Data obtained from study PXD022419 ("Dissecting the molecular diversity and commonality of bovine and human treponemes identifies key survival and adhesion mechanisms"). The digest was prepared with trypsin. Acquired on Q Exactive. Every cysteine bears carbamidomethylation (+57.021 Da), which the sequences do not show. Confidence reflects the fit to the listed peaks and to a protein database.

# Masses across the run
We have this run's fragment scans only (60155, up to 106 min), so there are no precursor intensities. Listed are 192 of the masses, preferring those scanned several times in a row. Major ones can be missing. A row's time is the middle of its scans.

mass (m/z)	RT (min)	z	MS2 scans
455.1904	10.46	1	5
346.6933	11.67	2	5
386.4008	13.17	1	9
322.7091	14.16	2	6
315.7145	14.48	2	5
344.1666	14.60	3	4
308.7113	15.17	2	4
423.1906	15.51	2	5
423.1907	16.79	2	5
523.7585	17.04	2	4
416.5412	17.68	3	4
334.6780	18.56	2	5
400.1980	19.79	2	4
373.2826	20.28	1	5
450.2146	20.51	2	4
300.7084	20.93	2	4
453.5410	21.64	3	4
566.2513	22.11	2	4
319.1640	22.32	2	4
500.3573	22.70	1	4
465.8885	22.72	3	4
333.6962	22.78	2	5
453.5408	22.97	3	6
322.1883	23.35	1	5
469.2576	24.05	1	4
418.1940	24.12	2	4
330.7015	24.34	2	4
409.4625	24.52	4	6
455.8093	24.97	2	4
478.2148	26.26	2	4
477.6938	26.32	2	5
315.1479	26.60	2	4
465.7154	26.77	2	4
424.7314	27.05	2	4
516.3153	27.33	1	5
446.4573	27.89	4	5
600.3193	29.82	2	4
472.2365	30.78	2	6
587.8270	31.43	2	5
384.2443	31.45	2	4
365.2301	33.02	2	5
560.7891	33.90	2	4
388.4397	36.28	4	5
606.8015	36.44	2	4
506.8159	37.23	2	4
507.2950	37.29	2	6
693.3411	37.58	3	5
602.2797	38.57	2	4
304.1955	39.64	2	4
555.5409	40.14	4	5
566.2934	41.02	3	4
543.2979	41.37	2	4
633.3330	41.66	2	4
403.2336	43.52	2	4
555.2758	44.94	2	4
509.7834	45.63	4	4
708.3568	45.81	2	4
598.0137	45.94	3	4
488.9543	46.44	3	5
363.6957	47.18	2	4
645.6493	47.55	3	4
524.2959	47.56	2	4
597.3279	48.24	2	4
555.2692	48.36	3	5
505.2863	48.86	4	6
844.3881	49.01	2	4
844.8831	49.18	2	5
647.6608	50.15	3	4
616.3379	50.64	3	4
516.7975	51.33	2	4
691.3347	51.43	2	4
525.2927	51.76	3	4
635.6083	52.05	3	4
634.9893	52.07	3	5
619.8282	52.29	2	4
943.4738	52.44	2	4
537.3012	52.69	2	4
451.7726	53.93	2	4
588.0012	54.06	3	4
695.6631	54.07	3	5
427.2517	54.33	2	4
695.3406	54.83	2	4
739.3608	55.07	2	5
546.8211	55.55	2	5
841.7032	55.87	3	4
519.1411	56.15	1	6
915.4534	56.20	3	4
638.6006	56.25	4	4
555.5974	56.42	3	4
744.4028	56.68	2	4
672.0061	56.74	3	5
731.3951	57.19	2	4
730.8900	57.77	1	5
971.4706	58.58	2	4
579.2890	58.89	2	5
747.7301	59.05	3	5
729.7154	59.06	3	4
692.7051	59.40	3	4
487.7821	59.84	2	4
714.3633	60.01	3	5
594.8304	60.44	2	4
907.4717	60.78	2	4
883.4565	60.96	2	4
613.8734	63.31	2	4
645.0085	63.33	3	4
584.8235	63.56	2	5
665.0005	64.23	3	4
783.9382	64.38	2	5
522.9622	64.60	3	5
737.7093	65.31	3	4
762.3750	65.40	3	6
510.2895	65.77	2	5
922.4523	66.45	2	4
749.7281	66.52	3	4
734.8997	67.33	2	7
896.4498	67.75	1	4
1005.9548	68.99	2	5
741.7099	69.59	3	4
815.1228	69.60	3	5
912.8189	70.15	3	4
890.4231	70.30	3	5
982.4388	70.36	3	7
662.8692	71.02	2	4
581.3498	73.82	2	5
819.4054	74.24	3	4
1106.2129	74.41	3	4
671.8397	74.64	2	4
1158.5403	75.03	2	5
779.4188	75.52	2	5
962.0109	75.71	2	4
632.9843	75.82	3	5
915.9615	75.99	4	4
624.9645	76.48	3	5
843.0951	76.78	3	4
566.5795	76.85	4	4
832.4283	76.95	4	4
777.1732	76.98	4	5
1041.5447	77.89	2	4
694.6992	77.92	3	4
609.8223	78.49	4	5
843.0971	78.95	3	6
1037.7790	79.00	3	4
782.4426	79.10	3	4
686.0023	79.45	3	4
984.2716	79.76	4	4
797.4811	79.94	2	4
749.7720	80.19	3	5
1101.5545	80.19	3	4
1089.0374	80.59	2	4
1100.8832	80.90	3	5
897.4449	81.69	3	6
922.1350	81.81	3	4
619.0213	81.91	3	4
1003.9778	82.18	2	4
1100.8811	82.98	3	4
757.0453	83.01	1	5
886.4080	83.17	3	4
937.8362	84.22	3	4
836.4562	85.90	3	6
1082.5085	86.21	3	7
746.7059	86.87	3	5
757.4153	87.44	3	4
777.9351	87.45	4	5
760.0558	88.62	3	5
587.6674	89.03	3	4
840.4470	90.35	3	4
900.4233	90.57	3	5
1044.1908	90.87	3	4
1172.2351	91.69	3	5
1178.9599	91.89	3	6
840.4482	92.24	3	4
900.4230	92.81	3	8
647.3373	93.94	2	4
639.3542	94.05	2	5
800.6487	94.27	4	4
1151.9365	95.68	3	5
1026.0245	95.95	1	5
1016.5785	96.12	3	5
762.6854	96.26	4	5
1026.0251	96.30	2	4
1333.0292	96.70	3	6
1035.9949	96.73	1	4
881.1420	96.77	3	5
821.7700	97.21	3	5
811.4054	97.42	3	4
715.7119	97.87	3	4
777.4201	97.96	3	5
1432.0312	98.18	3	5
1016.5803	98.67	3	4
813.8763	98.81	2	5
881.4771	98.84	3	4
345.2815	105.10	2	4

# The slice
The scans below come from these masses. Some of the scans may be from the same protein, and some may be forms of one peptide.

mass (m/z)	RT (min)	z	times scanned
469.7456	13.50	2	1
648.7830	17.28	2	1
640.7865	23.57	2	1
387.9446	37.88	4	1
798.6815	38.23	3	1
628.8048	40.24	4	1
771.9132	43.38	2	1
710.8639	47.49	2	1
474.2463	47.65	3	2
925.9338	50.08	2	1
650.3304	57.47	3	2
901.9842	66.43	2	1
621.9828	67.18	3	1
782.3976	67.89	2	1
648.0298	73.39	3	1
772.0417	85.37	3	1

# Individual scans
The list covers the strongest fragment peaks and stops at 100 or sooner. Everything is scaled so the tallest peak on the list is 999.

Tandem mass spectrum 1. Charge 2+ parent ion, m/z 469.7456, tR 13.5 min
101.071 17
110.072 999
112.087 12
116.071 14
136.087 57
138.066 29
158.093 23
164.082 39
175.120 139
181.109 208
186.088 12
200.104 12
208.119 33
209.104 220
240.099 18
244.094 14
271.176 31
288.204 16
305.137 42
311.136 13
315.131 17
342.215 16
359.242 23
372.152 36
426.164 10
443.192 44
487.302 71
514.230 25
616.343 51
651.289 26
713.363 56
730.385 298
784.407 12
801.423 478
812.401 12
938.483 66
Shortlist:
#1 HANEQAIR (confidence 0.99)
Interpreted peaks:
101.071 imm. Q
110.072 imm. H
112.087 imm. R-NH3
158.093 y_1-NH3
175.120 y_1
181.109 a_2
186.088 int(AN)
200.104 int(QA)
209.104 b_2
244.094 int(NE)
271.176 y_2-NH3
288.204 y_2
305.137 b_3-H2O
315.131 int(ANE)
342.215 y_3-NH3
359.242 y_3
372.152 int(NEQ)
443.192 int(ANEQ)
487.302 y_4
616.343 y_5
651.289 b_6
713.363 y_6-NH3
730.385 y_6
784.407 y_7-NH3
801.423 y_7
938.483 p

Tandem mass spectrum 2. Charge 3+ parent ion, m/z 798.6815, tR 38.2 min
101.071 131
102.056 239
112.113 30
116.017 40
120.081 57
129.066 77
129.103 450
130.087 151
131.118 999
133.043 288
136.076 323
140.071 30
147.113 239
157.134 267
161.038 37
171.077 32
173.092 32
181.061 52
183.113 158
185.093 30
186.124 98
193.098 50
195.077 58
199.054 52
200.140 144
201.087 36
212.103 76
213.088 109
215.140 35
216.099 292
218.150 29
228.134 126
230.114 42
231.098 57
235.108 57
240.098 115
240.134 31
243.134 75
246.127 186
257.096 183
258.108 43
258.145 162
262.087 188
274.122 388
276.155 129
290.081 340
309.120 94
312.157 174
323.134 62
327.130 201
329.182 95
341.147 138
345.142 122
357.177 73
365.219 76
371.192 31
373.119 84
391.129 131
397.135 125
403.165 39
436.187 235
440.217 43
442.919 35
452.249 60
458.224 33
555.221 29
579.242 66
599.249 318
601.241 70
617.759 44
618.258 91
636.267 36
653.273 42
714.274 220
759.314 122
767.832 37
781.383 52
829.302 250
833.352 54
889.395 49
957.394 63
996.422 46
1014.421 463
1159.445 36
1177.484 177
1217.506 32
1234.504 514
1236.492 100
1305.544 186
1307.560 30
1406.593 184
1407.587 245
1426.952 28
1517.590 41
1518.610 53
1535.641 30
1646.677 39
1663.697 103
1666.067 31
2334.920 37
Shortlist:
#1 LCETNLEQTAGYGKDDYCEK (confidence 0.99)
Interpreted peaks:
101.071 imm. Q
102.056 imm. E
129.103 y_1-H2O
130.087 y_1-NH3
133.043 imm. C(cam)
136.076 imm. Y
147.113 y_1
212.103 int(TAG-H2O)
230.114 int(TAG)
246.127 a_2
258.145 y_2-H2O
274.122 b_2
276.155 y_2
327.130 int(ETN-H2O)
329.182 int(TNL)
345.142 int(ETN)
357.177 int(NLE)
371.192 int(LEQ)
373.119 int(CET-H2O)
391.129 int(CET)
403.165 b_3
436.187 y_3
458.224 int(ETNL)
599.249 y_4
617.759 y_10²⁺
618.258 b_5
653.273 y_11²⁺
714.274 y_5
759.314 y_13-NH3²⁺
767.832 y_13²⁺
829.302 y_6
889.395 b_16-H2O²⁺
957.394 y_7
1014.421 y_8
1177.484 y_9
1234.504 y_10
1305.544 y_11
1406.593 y_12
1407.587 y_12 M+1
1646.677 y_14-NH3
1663.697 y_14

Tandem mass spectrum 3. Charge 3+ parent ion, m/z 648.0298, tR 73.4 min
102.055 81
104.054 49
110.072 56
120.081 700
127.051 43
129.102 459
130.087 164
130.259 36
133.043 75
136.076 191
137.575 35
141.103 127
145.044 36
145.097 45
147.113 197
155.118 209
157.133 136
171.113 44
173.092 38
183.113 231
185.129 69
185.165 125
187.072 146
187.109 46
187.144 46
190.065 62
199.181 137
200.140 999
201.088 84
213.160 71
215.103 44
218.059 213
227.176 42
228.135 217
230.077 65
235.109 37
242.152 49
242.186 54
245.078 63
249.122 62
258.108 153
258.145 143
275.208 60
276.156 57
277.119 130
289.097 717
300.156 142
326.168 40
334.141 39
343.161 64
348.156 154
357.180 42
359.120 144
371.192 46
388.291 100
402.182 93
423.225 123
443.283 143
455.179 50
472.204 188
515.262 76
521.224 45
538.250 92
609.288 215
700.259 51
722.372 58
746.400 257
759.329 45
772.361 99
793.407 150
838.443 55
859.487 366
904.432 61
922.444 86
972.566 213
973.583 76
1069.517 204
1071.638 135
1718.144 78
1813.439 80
Shortlist:
#1 CGALLGEAVVILNDELKK (confidence 0.99)
Interpreted peaks:
102.055 imm. E
129.102 y_1-H2O
130.087 y_1-NH3
133.043 a_1
147.113 y_1
190.065 a_2
218.059 b_2
242.152 int(GAL)
258.108 int(GEA)
275.208 y_2
289.097 b_3
300.156 int(LGE)
343.161 int(LND)
359.120 int(NDE)
371.192 int(LGEA)
388.291 y_3
402.182 b_4
472.204 int(LNDE)
515.262 b_5
746.400 y_6
772.361 b_8
859.487 y_7
972.566 y_8
1071.638 y_9
Likely co-fragmented peptide: NIFEAIADFEK, 2+, precursor 648.83. Ions: b_2 228.135, y_2 276.156, y_3 423.225, y_4 538.250, y_5 609.288, y_6 722.372, y_7 793.407, y_8 922.444, y_9 1069.517

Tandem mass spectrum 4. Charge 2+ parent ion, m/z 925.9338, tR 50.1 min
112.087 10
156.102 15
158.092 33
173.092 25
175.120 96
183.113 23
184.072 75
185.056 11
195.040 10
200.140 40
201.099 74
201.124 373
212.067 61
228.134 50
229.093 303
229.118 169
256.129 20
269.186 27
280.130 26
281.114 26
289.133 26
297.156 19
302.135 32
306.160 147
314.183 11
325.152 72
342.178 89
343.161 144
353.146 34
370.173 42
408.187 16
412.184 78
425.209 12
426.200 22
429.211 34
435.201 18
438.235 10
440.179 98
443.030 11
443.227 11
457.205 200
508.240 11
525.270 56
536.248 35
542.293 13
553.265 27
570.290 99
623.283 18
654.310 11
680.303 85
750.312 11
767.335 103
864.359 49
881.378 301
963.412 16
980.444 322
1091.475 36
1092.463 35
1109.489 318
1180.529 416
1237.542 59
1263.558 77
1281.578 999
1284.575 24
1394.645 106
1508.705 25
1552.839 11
Shortlist:
#1 DINNITAEVNSGSTEMR (confidence 0.99)
Interpreted peaks:
112.087 imm. R-NH3
158.092 y_1-NH3
173.092 int(TA)
175.120 y_1
200.140 int(IN-CO)
201.099 int(NN-CO)
201.124 a_2
228.134 int(IN)
229.093 int(NN)
229.118 b_2
289.133 y_2-NH3
302.135 int(TAE)
306.160 y_2
325.152 b_3-H2O
342.178 int(INN)
343.161 b_3
429.211 a_4
435.201 y_3
440.179 b_4-NH3
443.227 int(NNIT)
457.205 b_4
536.248 y_4
542.293 a_5
553.265 b_5-NH3
570.290 b_5
623.283 y_5
654.310 b_6-NH3
680.303 y_6
750.312 y_7-NH3
767.335 y_7
864.359 y_8-NH3
881.378 y_8
963.412 y_9-NH3
980.444 y_9
1091.475 y_10-H2O
1092.463 y_10-NH3
1109.489 y_10
1180.529 y_11
1263.558 y_12-H2O
1281.578 y_12
1394.645 y_13
1508.705 y_14

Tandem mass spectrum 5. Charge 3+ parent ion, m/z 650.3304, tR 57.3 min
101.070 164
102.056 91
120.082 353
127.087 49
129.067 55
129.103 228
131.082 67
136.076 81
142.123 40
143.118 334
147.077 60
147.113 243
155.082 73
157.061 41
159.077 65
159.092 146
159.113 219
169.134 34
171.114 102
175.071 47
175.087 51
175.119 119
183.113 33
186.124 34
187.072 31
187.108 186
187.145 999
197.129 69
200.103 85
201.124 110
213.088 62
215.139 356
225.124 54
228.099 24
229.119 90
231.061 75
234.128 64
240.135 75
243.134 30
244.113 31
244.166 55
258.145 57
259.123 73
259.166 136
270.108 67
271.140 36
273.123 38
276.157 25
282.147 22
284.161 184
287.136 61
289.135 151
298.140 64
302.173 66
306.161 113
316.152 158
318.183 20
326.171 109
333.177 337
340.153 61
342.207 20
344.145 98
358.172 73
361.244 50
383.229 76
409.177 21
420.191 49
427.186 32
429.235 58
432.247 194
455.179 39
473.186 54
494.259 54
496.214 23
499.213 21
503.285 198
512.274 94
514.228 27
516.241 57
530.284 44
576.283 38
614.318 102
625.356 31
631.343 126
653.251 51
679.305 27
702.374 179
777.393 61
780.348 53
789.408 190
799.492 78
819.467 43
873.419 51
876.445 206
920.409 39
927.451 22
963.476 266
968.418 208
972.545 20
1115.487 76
Shortlist:
#1 TLSVEIDDLSSSAQAVGEK (confidence 0.99)
Interpreted peaks:
101.070 imm. Q
102.056 imm. E
129.103 y_1-H2O
131.082 int(SA-CO)
143.118 int(AV-CO)
147.077 int(SS-CO)
147.113 y_1
157.061 int(SS-H2O)
159.077 int(SA)
159.113 int(SV-CO)
171.114 int(AV)
175.071 int(SS)
183.113 int(LS-H2O)
187.072 int(GE)
187.108 int(SV)
187.145 a_2
197.129 b_2-H2O
200.103 int(AQ)
201.124 int(LS)
215.139 b_2
225.124 int(EI-H2O)
229.119 int(VE)
231.061 int(DD)
243.134 int(EI)
258.145 y_2-H2O
271.140 int(AQA)
276.157 y_2
284.161 b_3-H2O
287.136 int(SAQ)
302.173 b_3
316.152 y_3-NH3
333.177 y_3
344.145 int(IDD)
358.172 int(SAQA)
383.229 b_4-H2O
429.235 int(LSVE)
432.247 y_4
473.186 int(EIDD)
503.285 y_5
512.274 b_5-H2O
530.284 b_5
614.318 y_6-NH3
625.356 b_6-H2O
631.343 y_6
702.374 y_7
789.408 y_8
873.419 b_8
876.445 y_9
963.476 y_10
Likely co-fragmented peptide: WFGMTYPEDR, 2+, precursor 651.29. Ions: y_1 175.119, y_4 516.241, y_5 679.305, y_8 968.418, y_9 1115.487

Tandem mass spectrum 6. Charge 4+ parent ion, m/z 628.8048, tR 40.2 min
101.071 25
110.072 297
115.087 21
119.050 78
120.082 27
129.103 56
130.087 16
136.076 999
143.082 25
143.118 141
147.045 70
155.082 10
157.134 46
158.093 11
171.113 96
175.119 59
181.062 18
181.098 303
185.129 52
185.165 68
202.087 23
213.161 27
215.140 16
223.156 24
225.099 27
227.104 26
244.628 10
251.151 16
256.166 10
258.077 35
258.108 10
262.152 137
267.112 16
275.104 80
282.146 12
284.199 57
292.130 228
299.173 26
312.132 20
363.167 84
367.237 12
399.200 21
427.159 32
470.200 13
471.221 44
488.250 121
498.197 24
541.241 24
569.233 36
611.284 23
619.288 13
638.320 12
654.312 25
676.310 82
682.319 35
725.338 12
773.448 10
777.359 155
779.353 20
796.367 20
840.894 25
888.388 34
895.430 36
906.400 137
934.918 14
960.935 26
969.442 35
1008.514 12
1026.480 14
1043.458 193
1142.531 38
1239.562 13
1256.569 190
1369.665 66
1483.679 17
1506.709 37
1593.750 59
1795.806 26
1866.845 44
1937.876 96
Shortlist:
#1 YQAVIAADSSHINVHETGMPESR (confidence 0.99)
Interpreted peaks:
101.071 imm. Q
110.072 imm. H
115.087 int(AA-CO)
136.076 imm. Y
143.082 int(AA)
143.118 int(AV-CO)
157.134 int(IA-CO)
158.093 y_1-NH3
171.113 int(AV)
175.119 y_1
185.129 int(IA)
185.165 int(VI-CO)
213.161 int(VI)
223.156 int(HI-CO)
225.099 int(SH)
227.104 int(PE)
244.628 y_4²⁺
251.151 int(HI)
256.166 int(IAA)
258.108 int(AAD)
262.152 y_2
267.112 int(HE)
275.104 b_2-NH3
284.199 int(AVI)
292.130 b_2
299.173 int(QAV)
312.132 int(SSH)
363.167 b_3
427.159 int(DSSH)
471.221 y_4-NH3
488.250 y_4
619.288 y_5
676.310 y_6
777.359 y_7
840.894 y_15²⁺
888.388 y_8-H2O
906.400 y_8
960.935 y_18-NH3²⁺
969.442 y_18²⁺
1043.458 y_9
1142.531 y_10
1256.569 y_11
1369.665 y_12
1506.709 y_13
1593.750 y_14
1795.806 y_16
1866.845 y_17
1937.876 y_18

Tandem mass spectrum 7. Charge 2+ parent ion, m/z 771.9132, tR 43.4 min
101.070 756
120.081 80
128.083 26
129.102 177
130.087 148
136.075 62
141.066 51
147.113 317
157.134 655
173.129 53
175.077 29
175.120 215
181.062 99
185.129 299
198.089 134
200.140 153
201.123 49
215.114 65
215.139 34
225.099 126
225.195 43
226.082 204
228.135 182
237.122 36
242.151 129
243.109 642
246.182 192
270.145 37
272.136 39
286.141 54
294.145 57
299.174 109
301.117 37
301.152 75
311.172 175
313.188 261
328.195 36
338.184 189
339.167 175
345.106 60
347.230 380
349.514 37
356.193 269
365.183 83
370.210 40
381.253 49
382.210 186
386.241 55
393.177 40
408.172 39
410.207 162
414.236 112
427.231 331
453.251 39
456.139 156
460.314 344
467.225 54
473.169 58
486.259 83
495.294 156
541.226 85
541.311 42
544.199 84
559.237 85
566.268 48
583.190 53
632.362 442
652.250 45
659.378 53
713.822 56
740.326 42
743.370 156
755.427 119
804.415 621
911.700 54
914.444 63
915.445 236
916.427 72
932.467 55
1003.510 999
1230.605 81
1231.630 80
Shortlist:
#1 ALQNIAQGDGDLTVK (confidence 0.99)
Interpreted peaks:
101.070 imm. Q
129.102 y_1-H2O
130.087 y_1-NH3
147.113 y_1
157.134 a_2
173.129 int(TV-CO)
185.129 b_2
200.140 int(NI-CO)
201.123 int(TV)
215.114 int(QN-CO)
215.139 int(LT)
228.135 int(NI)
242.151 int(LQ)
243.109 int(QN)
246.182 y_2
286.141 int(GDL)
299.174 int(NIA)
301.117 int(QGD)
313.188 b_3
345.106 int(GDGD)
347.230 y_3
356.193 int(LQN)
370.210 int(IAQG)
410.207 b_4-NH3
427.231 b_4
460.314 y_4
632.362 y_6
804.415 y_8
915.445 y_9-NH3
932.467 y_9
1003.510 y_10

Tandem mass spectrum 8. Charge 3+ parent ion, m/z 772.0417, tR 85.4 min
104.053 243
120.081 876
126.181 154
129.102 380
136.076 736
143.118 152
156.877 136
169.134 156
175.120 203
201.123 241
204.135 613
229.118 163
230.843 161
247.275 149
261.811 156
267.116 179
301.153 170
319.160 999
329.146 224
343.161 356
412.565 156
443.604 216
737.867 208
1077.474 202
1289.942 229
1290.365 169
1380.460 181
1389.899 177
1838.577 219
Shortlist: no confident match

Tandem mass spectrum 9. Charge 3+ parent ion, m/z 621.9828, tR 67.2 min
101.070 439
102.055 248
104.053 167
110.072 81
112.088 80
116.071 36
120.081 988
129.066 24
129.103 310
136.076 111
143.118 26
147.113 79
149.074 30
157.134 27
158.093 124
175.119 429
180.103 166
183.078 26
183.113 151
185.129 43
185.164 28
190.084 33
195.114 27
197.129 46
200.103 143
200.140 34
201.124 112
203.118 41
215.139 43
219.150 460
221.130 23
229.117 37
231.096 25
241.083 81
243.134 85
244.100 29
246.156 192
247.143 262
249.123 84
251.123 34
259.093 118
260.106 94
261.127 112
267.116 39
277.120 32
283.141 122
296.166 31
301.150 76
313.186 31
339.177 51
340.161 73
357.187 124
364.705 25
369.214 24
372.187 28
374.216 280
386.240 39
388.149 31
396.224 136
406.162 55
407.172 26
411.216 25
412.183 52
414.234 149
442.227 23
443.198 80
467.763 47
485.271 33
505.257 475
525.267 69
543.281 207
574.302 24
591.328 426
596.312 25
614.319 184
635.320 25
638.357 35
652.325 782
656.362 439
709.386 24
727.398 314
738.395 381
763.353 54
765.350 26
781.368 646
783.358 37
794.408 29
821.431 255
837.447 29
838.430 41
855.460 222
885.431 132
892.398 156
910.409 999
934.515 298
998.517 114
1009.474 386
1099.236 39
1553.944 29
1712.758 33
Shortlist:
#1 N(deam)GKIELAQVEEFMQAR (confidence 0.99)
Interpreted peaks:
101.070 imm. Q
102.055 imm. E
104.053 imm. M
112.088 imm. R-NH3
120.081 imm. F
157.134 int(LA-CO)
158.093 y_1-NH3
175.119 y_1
185.129 int(LA)
200.103 int(AQ)
201.124 int(VE-CO)
215.139 int(IE-CO)
229.117 int(VE)
231.096 int(EE-CO)
241.083 int(EE-H2O)
243.134 int(IE)
246.156 y_2
249.123 int(EF-CO)
259.093 int(EE)
260.106 int(MQ)
277.120 int(EF)
283.141 b_3-H2O
301.150 b_3
313.186 int(LAQ)
357.187 y_3-NH3
374.216 y_3
386.240 a_4
388.149 int(EEF-H2O)
396.224 b_4-H2O
406.162 int(EEF)
407.172 int(FMQ)
414.234 b_4
442.227 int(ELAQ)
505.257 y_4
525.267 b_5-H2O
543.281 b_5
638.357 b_6-H2O
652.325 y_5
656.362 b_6
709.386 b_7-H2O
727.398 b_7
763.353 y_6-H2O
781.368 y_6
837.447 b_8-H2O
838.430 b_8-NH3
855.460 b_8
892.398 y_7-H2O
910.409 y_7
1009.474 y_8

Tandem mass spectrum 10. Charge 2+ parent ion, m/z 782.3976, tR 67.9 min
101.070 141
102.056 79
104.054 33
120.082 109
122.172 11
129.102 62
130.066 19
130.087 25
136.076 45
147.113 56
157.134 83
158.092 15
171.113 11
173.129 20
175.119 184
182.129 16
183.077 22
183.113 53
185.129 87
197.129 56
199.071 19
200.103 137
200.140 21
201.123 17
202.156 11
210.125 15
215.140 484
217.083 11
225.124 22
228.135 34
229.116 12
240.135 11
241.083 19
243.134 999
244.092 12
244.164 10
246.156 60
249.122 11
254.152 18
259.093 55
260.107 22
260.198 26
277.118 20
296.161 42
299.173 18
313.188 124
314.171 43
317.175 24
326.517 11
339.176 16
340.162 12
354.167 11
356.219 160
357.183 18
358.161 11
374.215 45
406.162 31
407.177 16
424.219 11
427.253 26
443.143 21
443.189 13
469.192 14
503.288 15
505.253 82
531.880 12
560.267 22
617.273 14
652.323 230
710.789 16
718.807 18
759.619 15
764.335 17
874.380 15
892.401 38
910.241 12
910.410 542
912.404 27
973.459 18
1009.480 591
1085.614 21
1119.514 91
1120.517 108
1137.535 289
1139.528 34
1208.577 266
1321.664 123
Relative to scan 9, this peptide measures about 300.15 Da lighter. Shared peaks include that scan's y_1, y_2, y_3, y_4, y_5, y_7 and y_8. Moved by the same mass: that scan's b_5 to 243.134 (b_2 here), b_6 to 356.219 (b_3 here), b_7 to 427.253 (b_4 here).
Shortlist:
#1 IELAQVEEFMQAR (confidence 0.99)
Interpreted peaks:
101.070 imm. Q
102.056 imm. E
104.054 imm. M
120.082 imm. F
157.134 int(LA-CO)
158.092 y_1-NH3
175.119 y_1
185.129 int(LA)
200.103 int(AQ)
200.140 int(QV-CO)
201.123 int(VE-CO)
215.140 a_2
225.124 b_2-H2O
228.135 int(QV)
229.116 int(VE)
241.083 int(EE-H2O)
243.134 b_2
246.156 y_2
249.122 int(EF-CO)
259.093 int(EE)
260.107 int(MQ)
277.118 int(EF)
296.161 int(ELA-H2O)
299.173 int(AQV)
313.188 int(LAQ)
314.171 int(ELA)
356.219 b_3
358.161 int(VEE)
374.215 y_3
406.162 int(EEF)
407.177 int(FMQ)
427.253 b_4
505.253 y_4
560.267 y_9-H2O²⁺
652.323 y_5
764.335 y_6-NH3
892.401 y_7-H2O
910.410 y_7
1009.480 y_8
1120.517 y_9-NH3
1137.535 y_9
1208.577 y_10
1321.664 y_11

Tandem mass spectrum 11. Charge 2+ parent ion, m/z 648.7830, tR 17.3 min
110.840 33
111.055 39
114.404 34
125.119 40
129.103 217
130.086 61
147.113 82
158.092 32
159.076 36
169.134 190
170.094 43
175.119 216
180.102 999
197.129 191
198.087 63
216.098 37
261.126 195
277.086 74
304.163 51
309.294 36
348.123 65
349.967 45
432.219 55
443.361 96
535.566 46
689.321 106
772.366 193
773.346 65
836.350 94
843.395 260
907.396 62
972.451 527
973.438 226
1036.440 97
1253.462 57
Shortlist:
#1 LM(ox)EAM(ox)QEQER (confidence 0.99)
Interpreted peaks:
158.092 y_1-NH3
175.119 y_1
197.129 b_2-CH4SO
261.126 b_2
304.163 y_2
432.219 y_3
689.321 y_5
836.350 y_6
843.395 y_7-CH4SO
907.396 y_7
1036.440 y_8

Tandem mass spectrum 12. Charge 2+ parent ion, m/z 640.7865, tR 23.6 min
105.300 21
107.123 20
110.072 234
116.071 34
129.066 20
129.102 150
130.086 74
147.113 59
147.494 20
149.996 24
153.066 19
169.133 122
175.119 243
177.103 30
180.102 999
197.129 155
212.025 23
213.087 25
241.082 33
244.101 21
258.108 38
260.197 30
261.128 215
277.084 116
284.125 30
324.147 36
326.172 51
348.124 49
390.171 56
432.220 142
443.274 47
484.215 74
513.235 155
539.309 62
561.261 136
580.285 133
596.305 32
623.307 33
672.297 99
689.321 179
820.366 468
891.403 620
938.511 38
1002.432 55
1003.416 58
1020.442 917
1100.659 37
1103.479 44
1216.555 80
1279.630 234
Compared with scan 11, this peptide measures about 15.99 Da lighter. The peaks in common include that scan's b_2, y_1, y_3 and y_5. Moved by the same mass: that scan's y_6 to 820.366, y_7 to 891.403, y_8 to 1020.442.
Shortlist:
#1 LM(ox)EAMQEQER (confidence 0.99)
Interpreted peaks:
175.119 y_1
197.129 b_2-CH4SO
258.108 int(QE)
261.128 b_2
277.084 int(M(ox)E)
326.172 b_3-CH4SO
348.124 int(M(ox)EA)
390.171 b_3
432.220 y_3
561.261 y_4
672.297 y_5-NH3
689.321 y_5
820.366 y_6
891.403 y_7
1002.432 y_8-H2O
1003.416 y_8-NH3
1020.442 y_8
1103.479 y_9-CH4SO

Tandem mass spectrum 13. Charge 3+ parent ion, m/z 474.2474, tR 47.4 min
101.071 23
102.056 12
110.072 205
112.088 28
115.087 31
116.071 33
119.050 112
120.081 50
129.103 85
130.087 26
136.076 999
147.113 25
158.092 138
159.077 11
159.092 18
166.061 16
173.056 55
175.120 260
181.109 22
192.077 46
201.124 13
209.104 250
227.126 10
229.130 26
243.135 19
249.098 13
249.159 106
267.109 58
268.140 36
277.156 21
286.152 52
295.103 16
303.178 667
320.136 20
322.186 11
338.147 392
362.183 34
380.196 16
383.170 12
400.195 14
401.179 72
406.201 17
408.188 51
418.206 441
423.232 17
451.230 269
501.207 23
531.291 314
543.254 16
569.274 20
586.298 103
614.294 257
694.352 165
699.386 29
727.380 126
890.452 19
Shortlist:
#1 AHELYLYIDGAR (confidence 0.99)
Interpreted peaks:
102.056 imm. E
110.072 imm. H
112.088 imm. R-NH3
136.076 imm. Y
158.092 y_1-NH3
173.056 int(DG)
175.120 y_1
181.109 a_2
209.104 b_2
229.130 y_2-NH3
243.135 int(EL)
249.098 int(HE-H2O)
249.159 int(LY-CO)
267.109 int(HE)
277.156 int(LY)
286.152 y_3-NH3
303.178 y_3
320.136 b_3-H2O
338.147 b_3
362.183 int(HEL-H2O)
380.196 int(HEL)
400.195 y_4-H2O
401.179 y_4-NH3
406.201 int(ELY)
418.206 y_4
451.230 b_4
531.291 y_5
543.254 int(HELY)
586.298 a_5
614.294 b_5
694.352 y_6
699.386 a_6
727.380 b_6

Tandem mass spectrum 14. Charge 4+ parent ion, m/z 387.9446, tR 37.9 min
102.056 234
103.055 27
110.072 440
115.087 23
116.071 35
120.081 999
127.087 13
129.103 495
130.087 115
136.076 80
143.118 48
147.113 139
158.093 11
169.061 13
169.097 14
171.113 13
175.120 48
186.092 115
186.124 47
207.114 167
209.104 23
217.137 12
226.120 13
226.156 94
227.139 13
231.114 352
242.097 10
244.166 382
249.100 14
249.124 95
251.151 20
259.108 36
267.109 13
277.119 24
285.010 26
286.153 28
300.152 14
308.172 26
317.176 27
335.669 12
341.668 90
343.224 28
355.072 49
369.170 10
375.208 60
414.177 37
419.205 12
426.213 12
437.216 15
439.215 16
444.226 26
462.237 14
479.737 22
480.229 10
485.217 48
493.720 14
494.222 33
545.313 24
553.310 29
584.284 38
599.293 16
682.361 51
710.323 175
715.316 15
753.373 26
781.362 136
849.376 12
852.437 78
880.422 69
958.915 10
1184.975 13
Shortlist:
#1 EFEGKFEHAVMPK (confidence 0.99)
Interpreted peaks:
102.056 a_1
110.072 imm. H
120.081 imm. F
129.103 y_1-H2O
130.087 y_1-NH3
143.118 int(AV-CO)
147.113 y_1
171.113 int(AV)
186.124 int(GK)
209.104 int(HA)
226.156 y_2-H2O
227.139 y_2-NH3
244.166 y_2
249.100 int(EH-H2O)
249.124 a_2
259.108 b_2-H2O
267.109 int(EH)
277.119 b_2
308.172 int(HAV)
375.208 y_3
414.177 int(FEH)
437.216 int(EHAV)
439.215 int(HAVM)
462.237 int(FEGK)
485.217 int(FEHA)
493.720 b_8-H2O²⁺
545.313 y_5
849.376 b_7-H2O

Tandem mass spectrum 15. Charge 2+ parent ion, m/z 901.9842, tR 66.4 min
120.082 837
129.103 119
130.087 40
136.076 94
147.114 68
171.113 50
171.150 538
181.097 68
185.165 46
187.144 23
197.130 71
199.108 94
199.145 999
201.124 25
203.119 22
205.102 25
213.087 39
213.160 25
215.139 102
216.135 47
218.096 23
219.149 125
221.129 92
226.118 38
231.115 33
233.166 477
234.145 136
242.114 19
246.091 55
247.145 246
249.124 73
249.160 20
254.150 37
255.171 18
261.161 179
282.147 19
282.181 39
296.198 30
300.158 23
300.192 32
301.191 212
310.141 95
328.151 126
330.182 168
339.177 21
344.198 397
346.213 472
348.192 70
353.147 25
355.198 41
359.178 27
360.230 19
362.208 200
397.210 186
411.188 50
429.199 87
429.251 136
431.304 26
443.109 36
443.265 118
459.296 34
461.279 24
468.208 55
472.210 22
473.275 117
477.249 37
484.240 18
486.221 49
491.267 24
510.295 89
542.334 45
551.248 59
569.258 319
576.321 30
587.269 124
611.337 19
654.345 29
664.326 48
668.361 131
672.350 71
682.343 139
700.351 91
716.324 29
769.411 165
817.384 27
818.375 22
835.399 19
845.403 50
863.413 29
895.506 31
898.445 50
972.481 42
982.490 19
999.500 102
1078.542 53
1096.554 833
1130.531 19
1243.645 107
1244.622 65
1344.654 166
Shortlist:
#1 VVFITFPTETGTIYSK (confidence 0.99)
Interpreted peaks:
120.082 imm. F
129.103 y_1-H2O
130.087 y_1-NH3
136.076 imm. Y
147.114 y_1
171.113 int(PT-CO)
171.150 a_2
181.097 int(PT-H2O)
187.144 int(IT-CO)
197.130 int(IT-H2O)
199.108 int(PT)
199.145 b_2
215.139 int(IT)
216.135 y_2-H2O
219.149 int(VF-CO)
221.129 int(TF-CO)
231.115 int(TF-H2O)
233.166 int(FI-CO)
234.145 y_2
247.145 int(VF)
249.124 int(TF)
261.161 int(FI)
310.141 int(PTE-H2O)
328.151 int(PTE)
344.198 int(FIT-H2O)
346.213 b_3
360.230 int(VFI)
362.208 int(FIT)
397.210 y_3
429.199 int(PTET)
431.304 a_4
459.296 b_4
461.279 int(VFIT)
486.221 int(PTETG)
510.295 y_4
542.334 b_5-H2O
587.269 int(PTETGT)
611.337 y_5
664.326 y_12-NH3²⁺
668.361 y_6
769.411 y_7
898.445 y_8
982.490 y_9-NH3
999.500 y_9
1078.542 y_10-H2O
1096.554 y_10
1243.645 y_11
1344.654 y_12

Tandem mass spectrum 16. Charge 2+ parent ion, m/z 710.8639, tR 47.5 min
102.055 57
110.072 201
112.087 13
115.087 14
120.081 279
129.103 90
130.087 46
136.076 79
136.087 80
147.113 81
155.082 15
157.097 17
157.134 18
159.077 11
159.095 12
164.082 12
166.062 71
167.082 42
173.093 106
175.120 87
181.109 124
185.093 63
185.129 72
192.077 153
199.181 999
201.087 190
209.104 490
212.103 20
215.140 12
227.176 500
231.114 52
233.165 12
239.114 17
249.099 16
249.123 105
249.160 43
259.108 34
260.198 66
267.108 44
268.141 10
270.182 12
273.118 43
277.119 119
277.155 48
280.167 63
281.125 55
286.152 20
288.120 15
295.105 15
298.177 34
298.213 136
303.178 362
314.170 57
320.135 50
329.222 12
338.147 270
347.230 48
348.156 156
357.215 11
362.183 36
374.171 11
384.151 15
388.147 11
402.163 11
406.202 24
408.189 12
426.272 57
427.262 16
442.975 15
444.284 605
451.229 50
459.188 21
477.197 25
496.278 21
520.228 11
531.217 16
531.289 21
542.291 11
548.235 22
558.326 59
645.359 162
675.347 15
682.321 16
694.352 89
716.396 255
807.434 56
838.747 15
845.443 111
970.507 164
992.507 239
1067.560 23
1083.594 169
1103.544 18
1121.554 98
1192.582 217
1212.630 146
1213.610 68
The same neutral mass as scan 13, at another charge and at about the same time. The peaks in common include scan 13's b_2, b_3, b_4, y_1, y_3, y_5 and y_6.
Shortlist:
#1 AHELYLYIDGAR (confidence 0.99)
Interpreted peaks:
102.055 imm. E
110.072 imm. H
112.087 imm. R-NH3
136.076 imm. Y
175.120 y_1
181.109 a_2
209.104 b_2
286.152 y_3-NH3
303.178 y_3
320.135 b_3-H2O
338.147 b_3
451.229 b_4
531.289 y_5
542.291 y_9²⁺
675.347 y_11²⁺
694.352 y_6
807.434 y_7
970.507 y_8
1083.594 y_9
1212.630 y_10
Likely co-fragmented peptide: LIAEFEASNPSIK, 2+, precursor 709.88. Ions: y_1 147.113, b_2 227.176, y_2 260.198, b_3 298.213, y_3 347.230, y_4 444.284, y_5 558.326, y_6 645.359, y_7 716.396, y_8 845.443, y_9 992.507, y_10 1121.554, y_11 1192.582

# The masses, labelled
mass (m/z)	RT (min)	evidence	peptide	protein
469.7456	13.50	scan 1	HANEQAIR	Aminotransferase class V-fold PLP-dependent enzyme (A0A0B7GV82)
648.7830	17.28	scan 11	LM(ox)EAM(ox)QEQER	HAMP domain protein (A0A0B7GUN7)
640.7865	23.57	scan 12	LM(ox)EAMQEQER	HAMP domain protein (A0A0B7GUN7)
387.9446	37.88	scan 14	EFEGKFEHAVMPK	Aminotransferase class V-fold PLP-dependent enzyme (A0A0B7GV82)
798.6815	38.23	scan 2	LCETNLEQTAGYGKDDYCEK	Aminotransferase class V-fold PLP-dependent enzyme (A0A0B7GV82)
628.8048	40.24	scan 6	YQAVIAADSSHINVHETGMPESR	Aminotransferase class V-fold PLP-dependent enzyme (A0A0B7GV82)
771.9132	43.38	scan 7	ALQNIAQGDGDLTVK	HAMP domain protein (A0A0B7GUN7)
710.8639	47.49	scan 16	AHELYLYIDGAR	Aminotransferase class V-fold PLP-dependent enzyme (A0A0B7GV82)
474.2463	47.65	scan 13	AHELYLYIDGAR	Aminotransferase class V-fold PLP-dependent enzyme (A0A0B7GV82)
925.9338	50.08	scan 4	DINNITAEVNSGSTEMR	HAMP domain protein (A0A0B7GUN7)
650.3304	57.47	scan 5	TLSVEIDDLSSSAQAVGEK	HAMP domain protein (A0A0B7GUN7)
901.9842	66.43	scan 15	VVFITFPTETGTIYSK	Aminotransferase class V-fold PLP-dependent enzyme (A0A0B7GV82)
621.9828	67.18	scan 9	N(deam)GKIELAQVEEFMQAR	Aminotransferase class V-fold PLP-dependent enzyme (A0A0B7GV82)
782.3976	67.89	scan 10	IELAQVEEFMQAR	Aminotransferase class V-fold PLP-dependent enzyme (A0A0B7GV82)
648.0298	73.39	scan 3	CGALLGEAVVILNDELKK	Aminotransferase class V-fold PLP-dependent enzyme (A0A0B7GV82)
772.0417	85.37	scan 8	unknown	-

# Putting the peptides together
- Scans 1, 2, 3, 6, 9, 10, 13, 14, 15 and 16: 9 peptides of Aminotransferase class V-fold PLP-dependent enzyme (FUT82_07715, A0A0B7GV82, Treponema phagedenis). These scans cover residues 20-39, 76-98, 109-153, 165-176, 207-224 and 262-269 of its 345 residues.
- Scans 4, 5, 7, 11 and 12: 4 peptides of HAMP domain protein (TPHV1_160058, A0A0B7GUN7, Treponema phagedenis). These scans cover residues 90-104, 329-347, 365-374 and 385-401 of its 465 residues.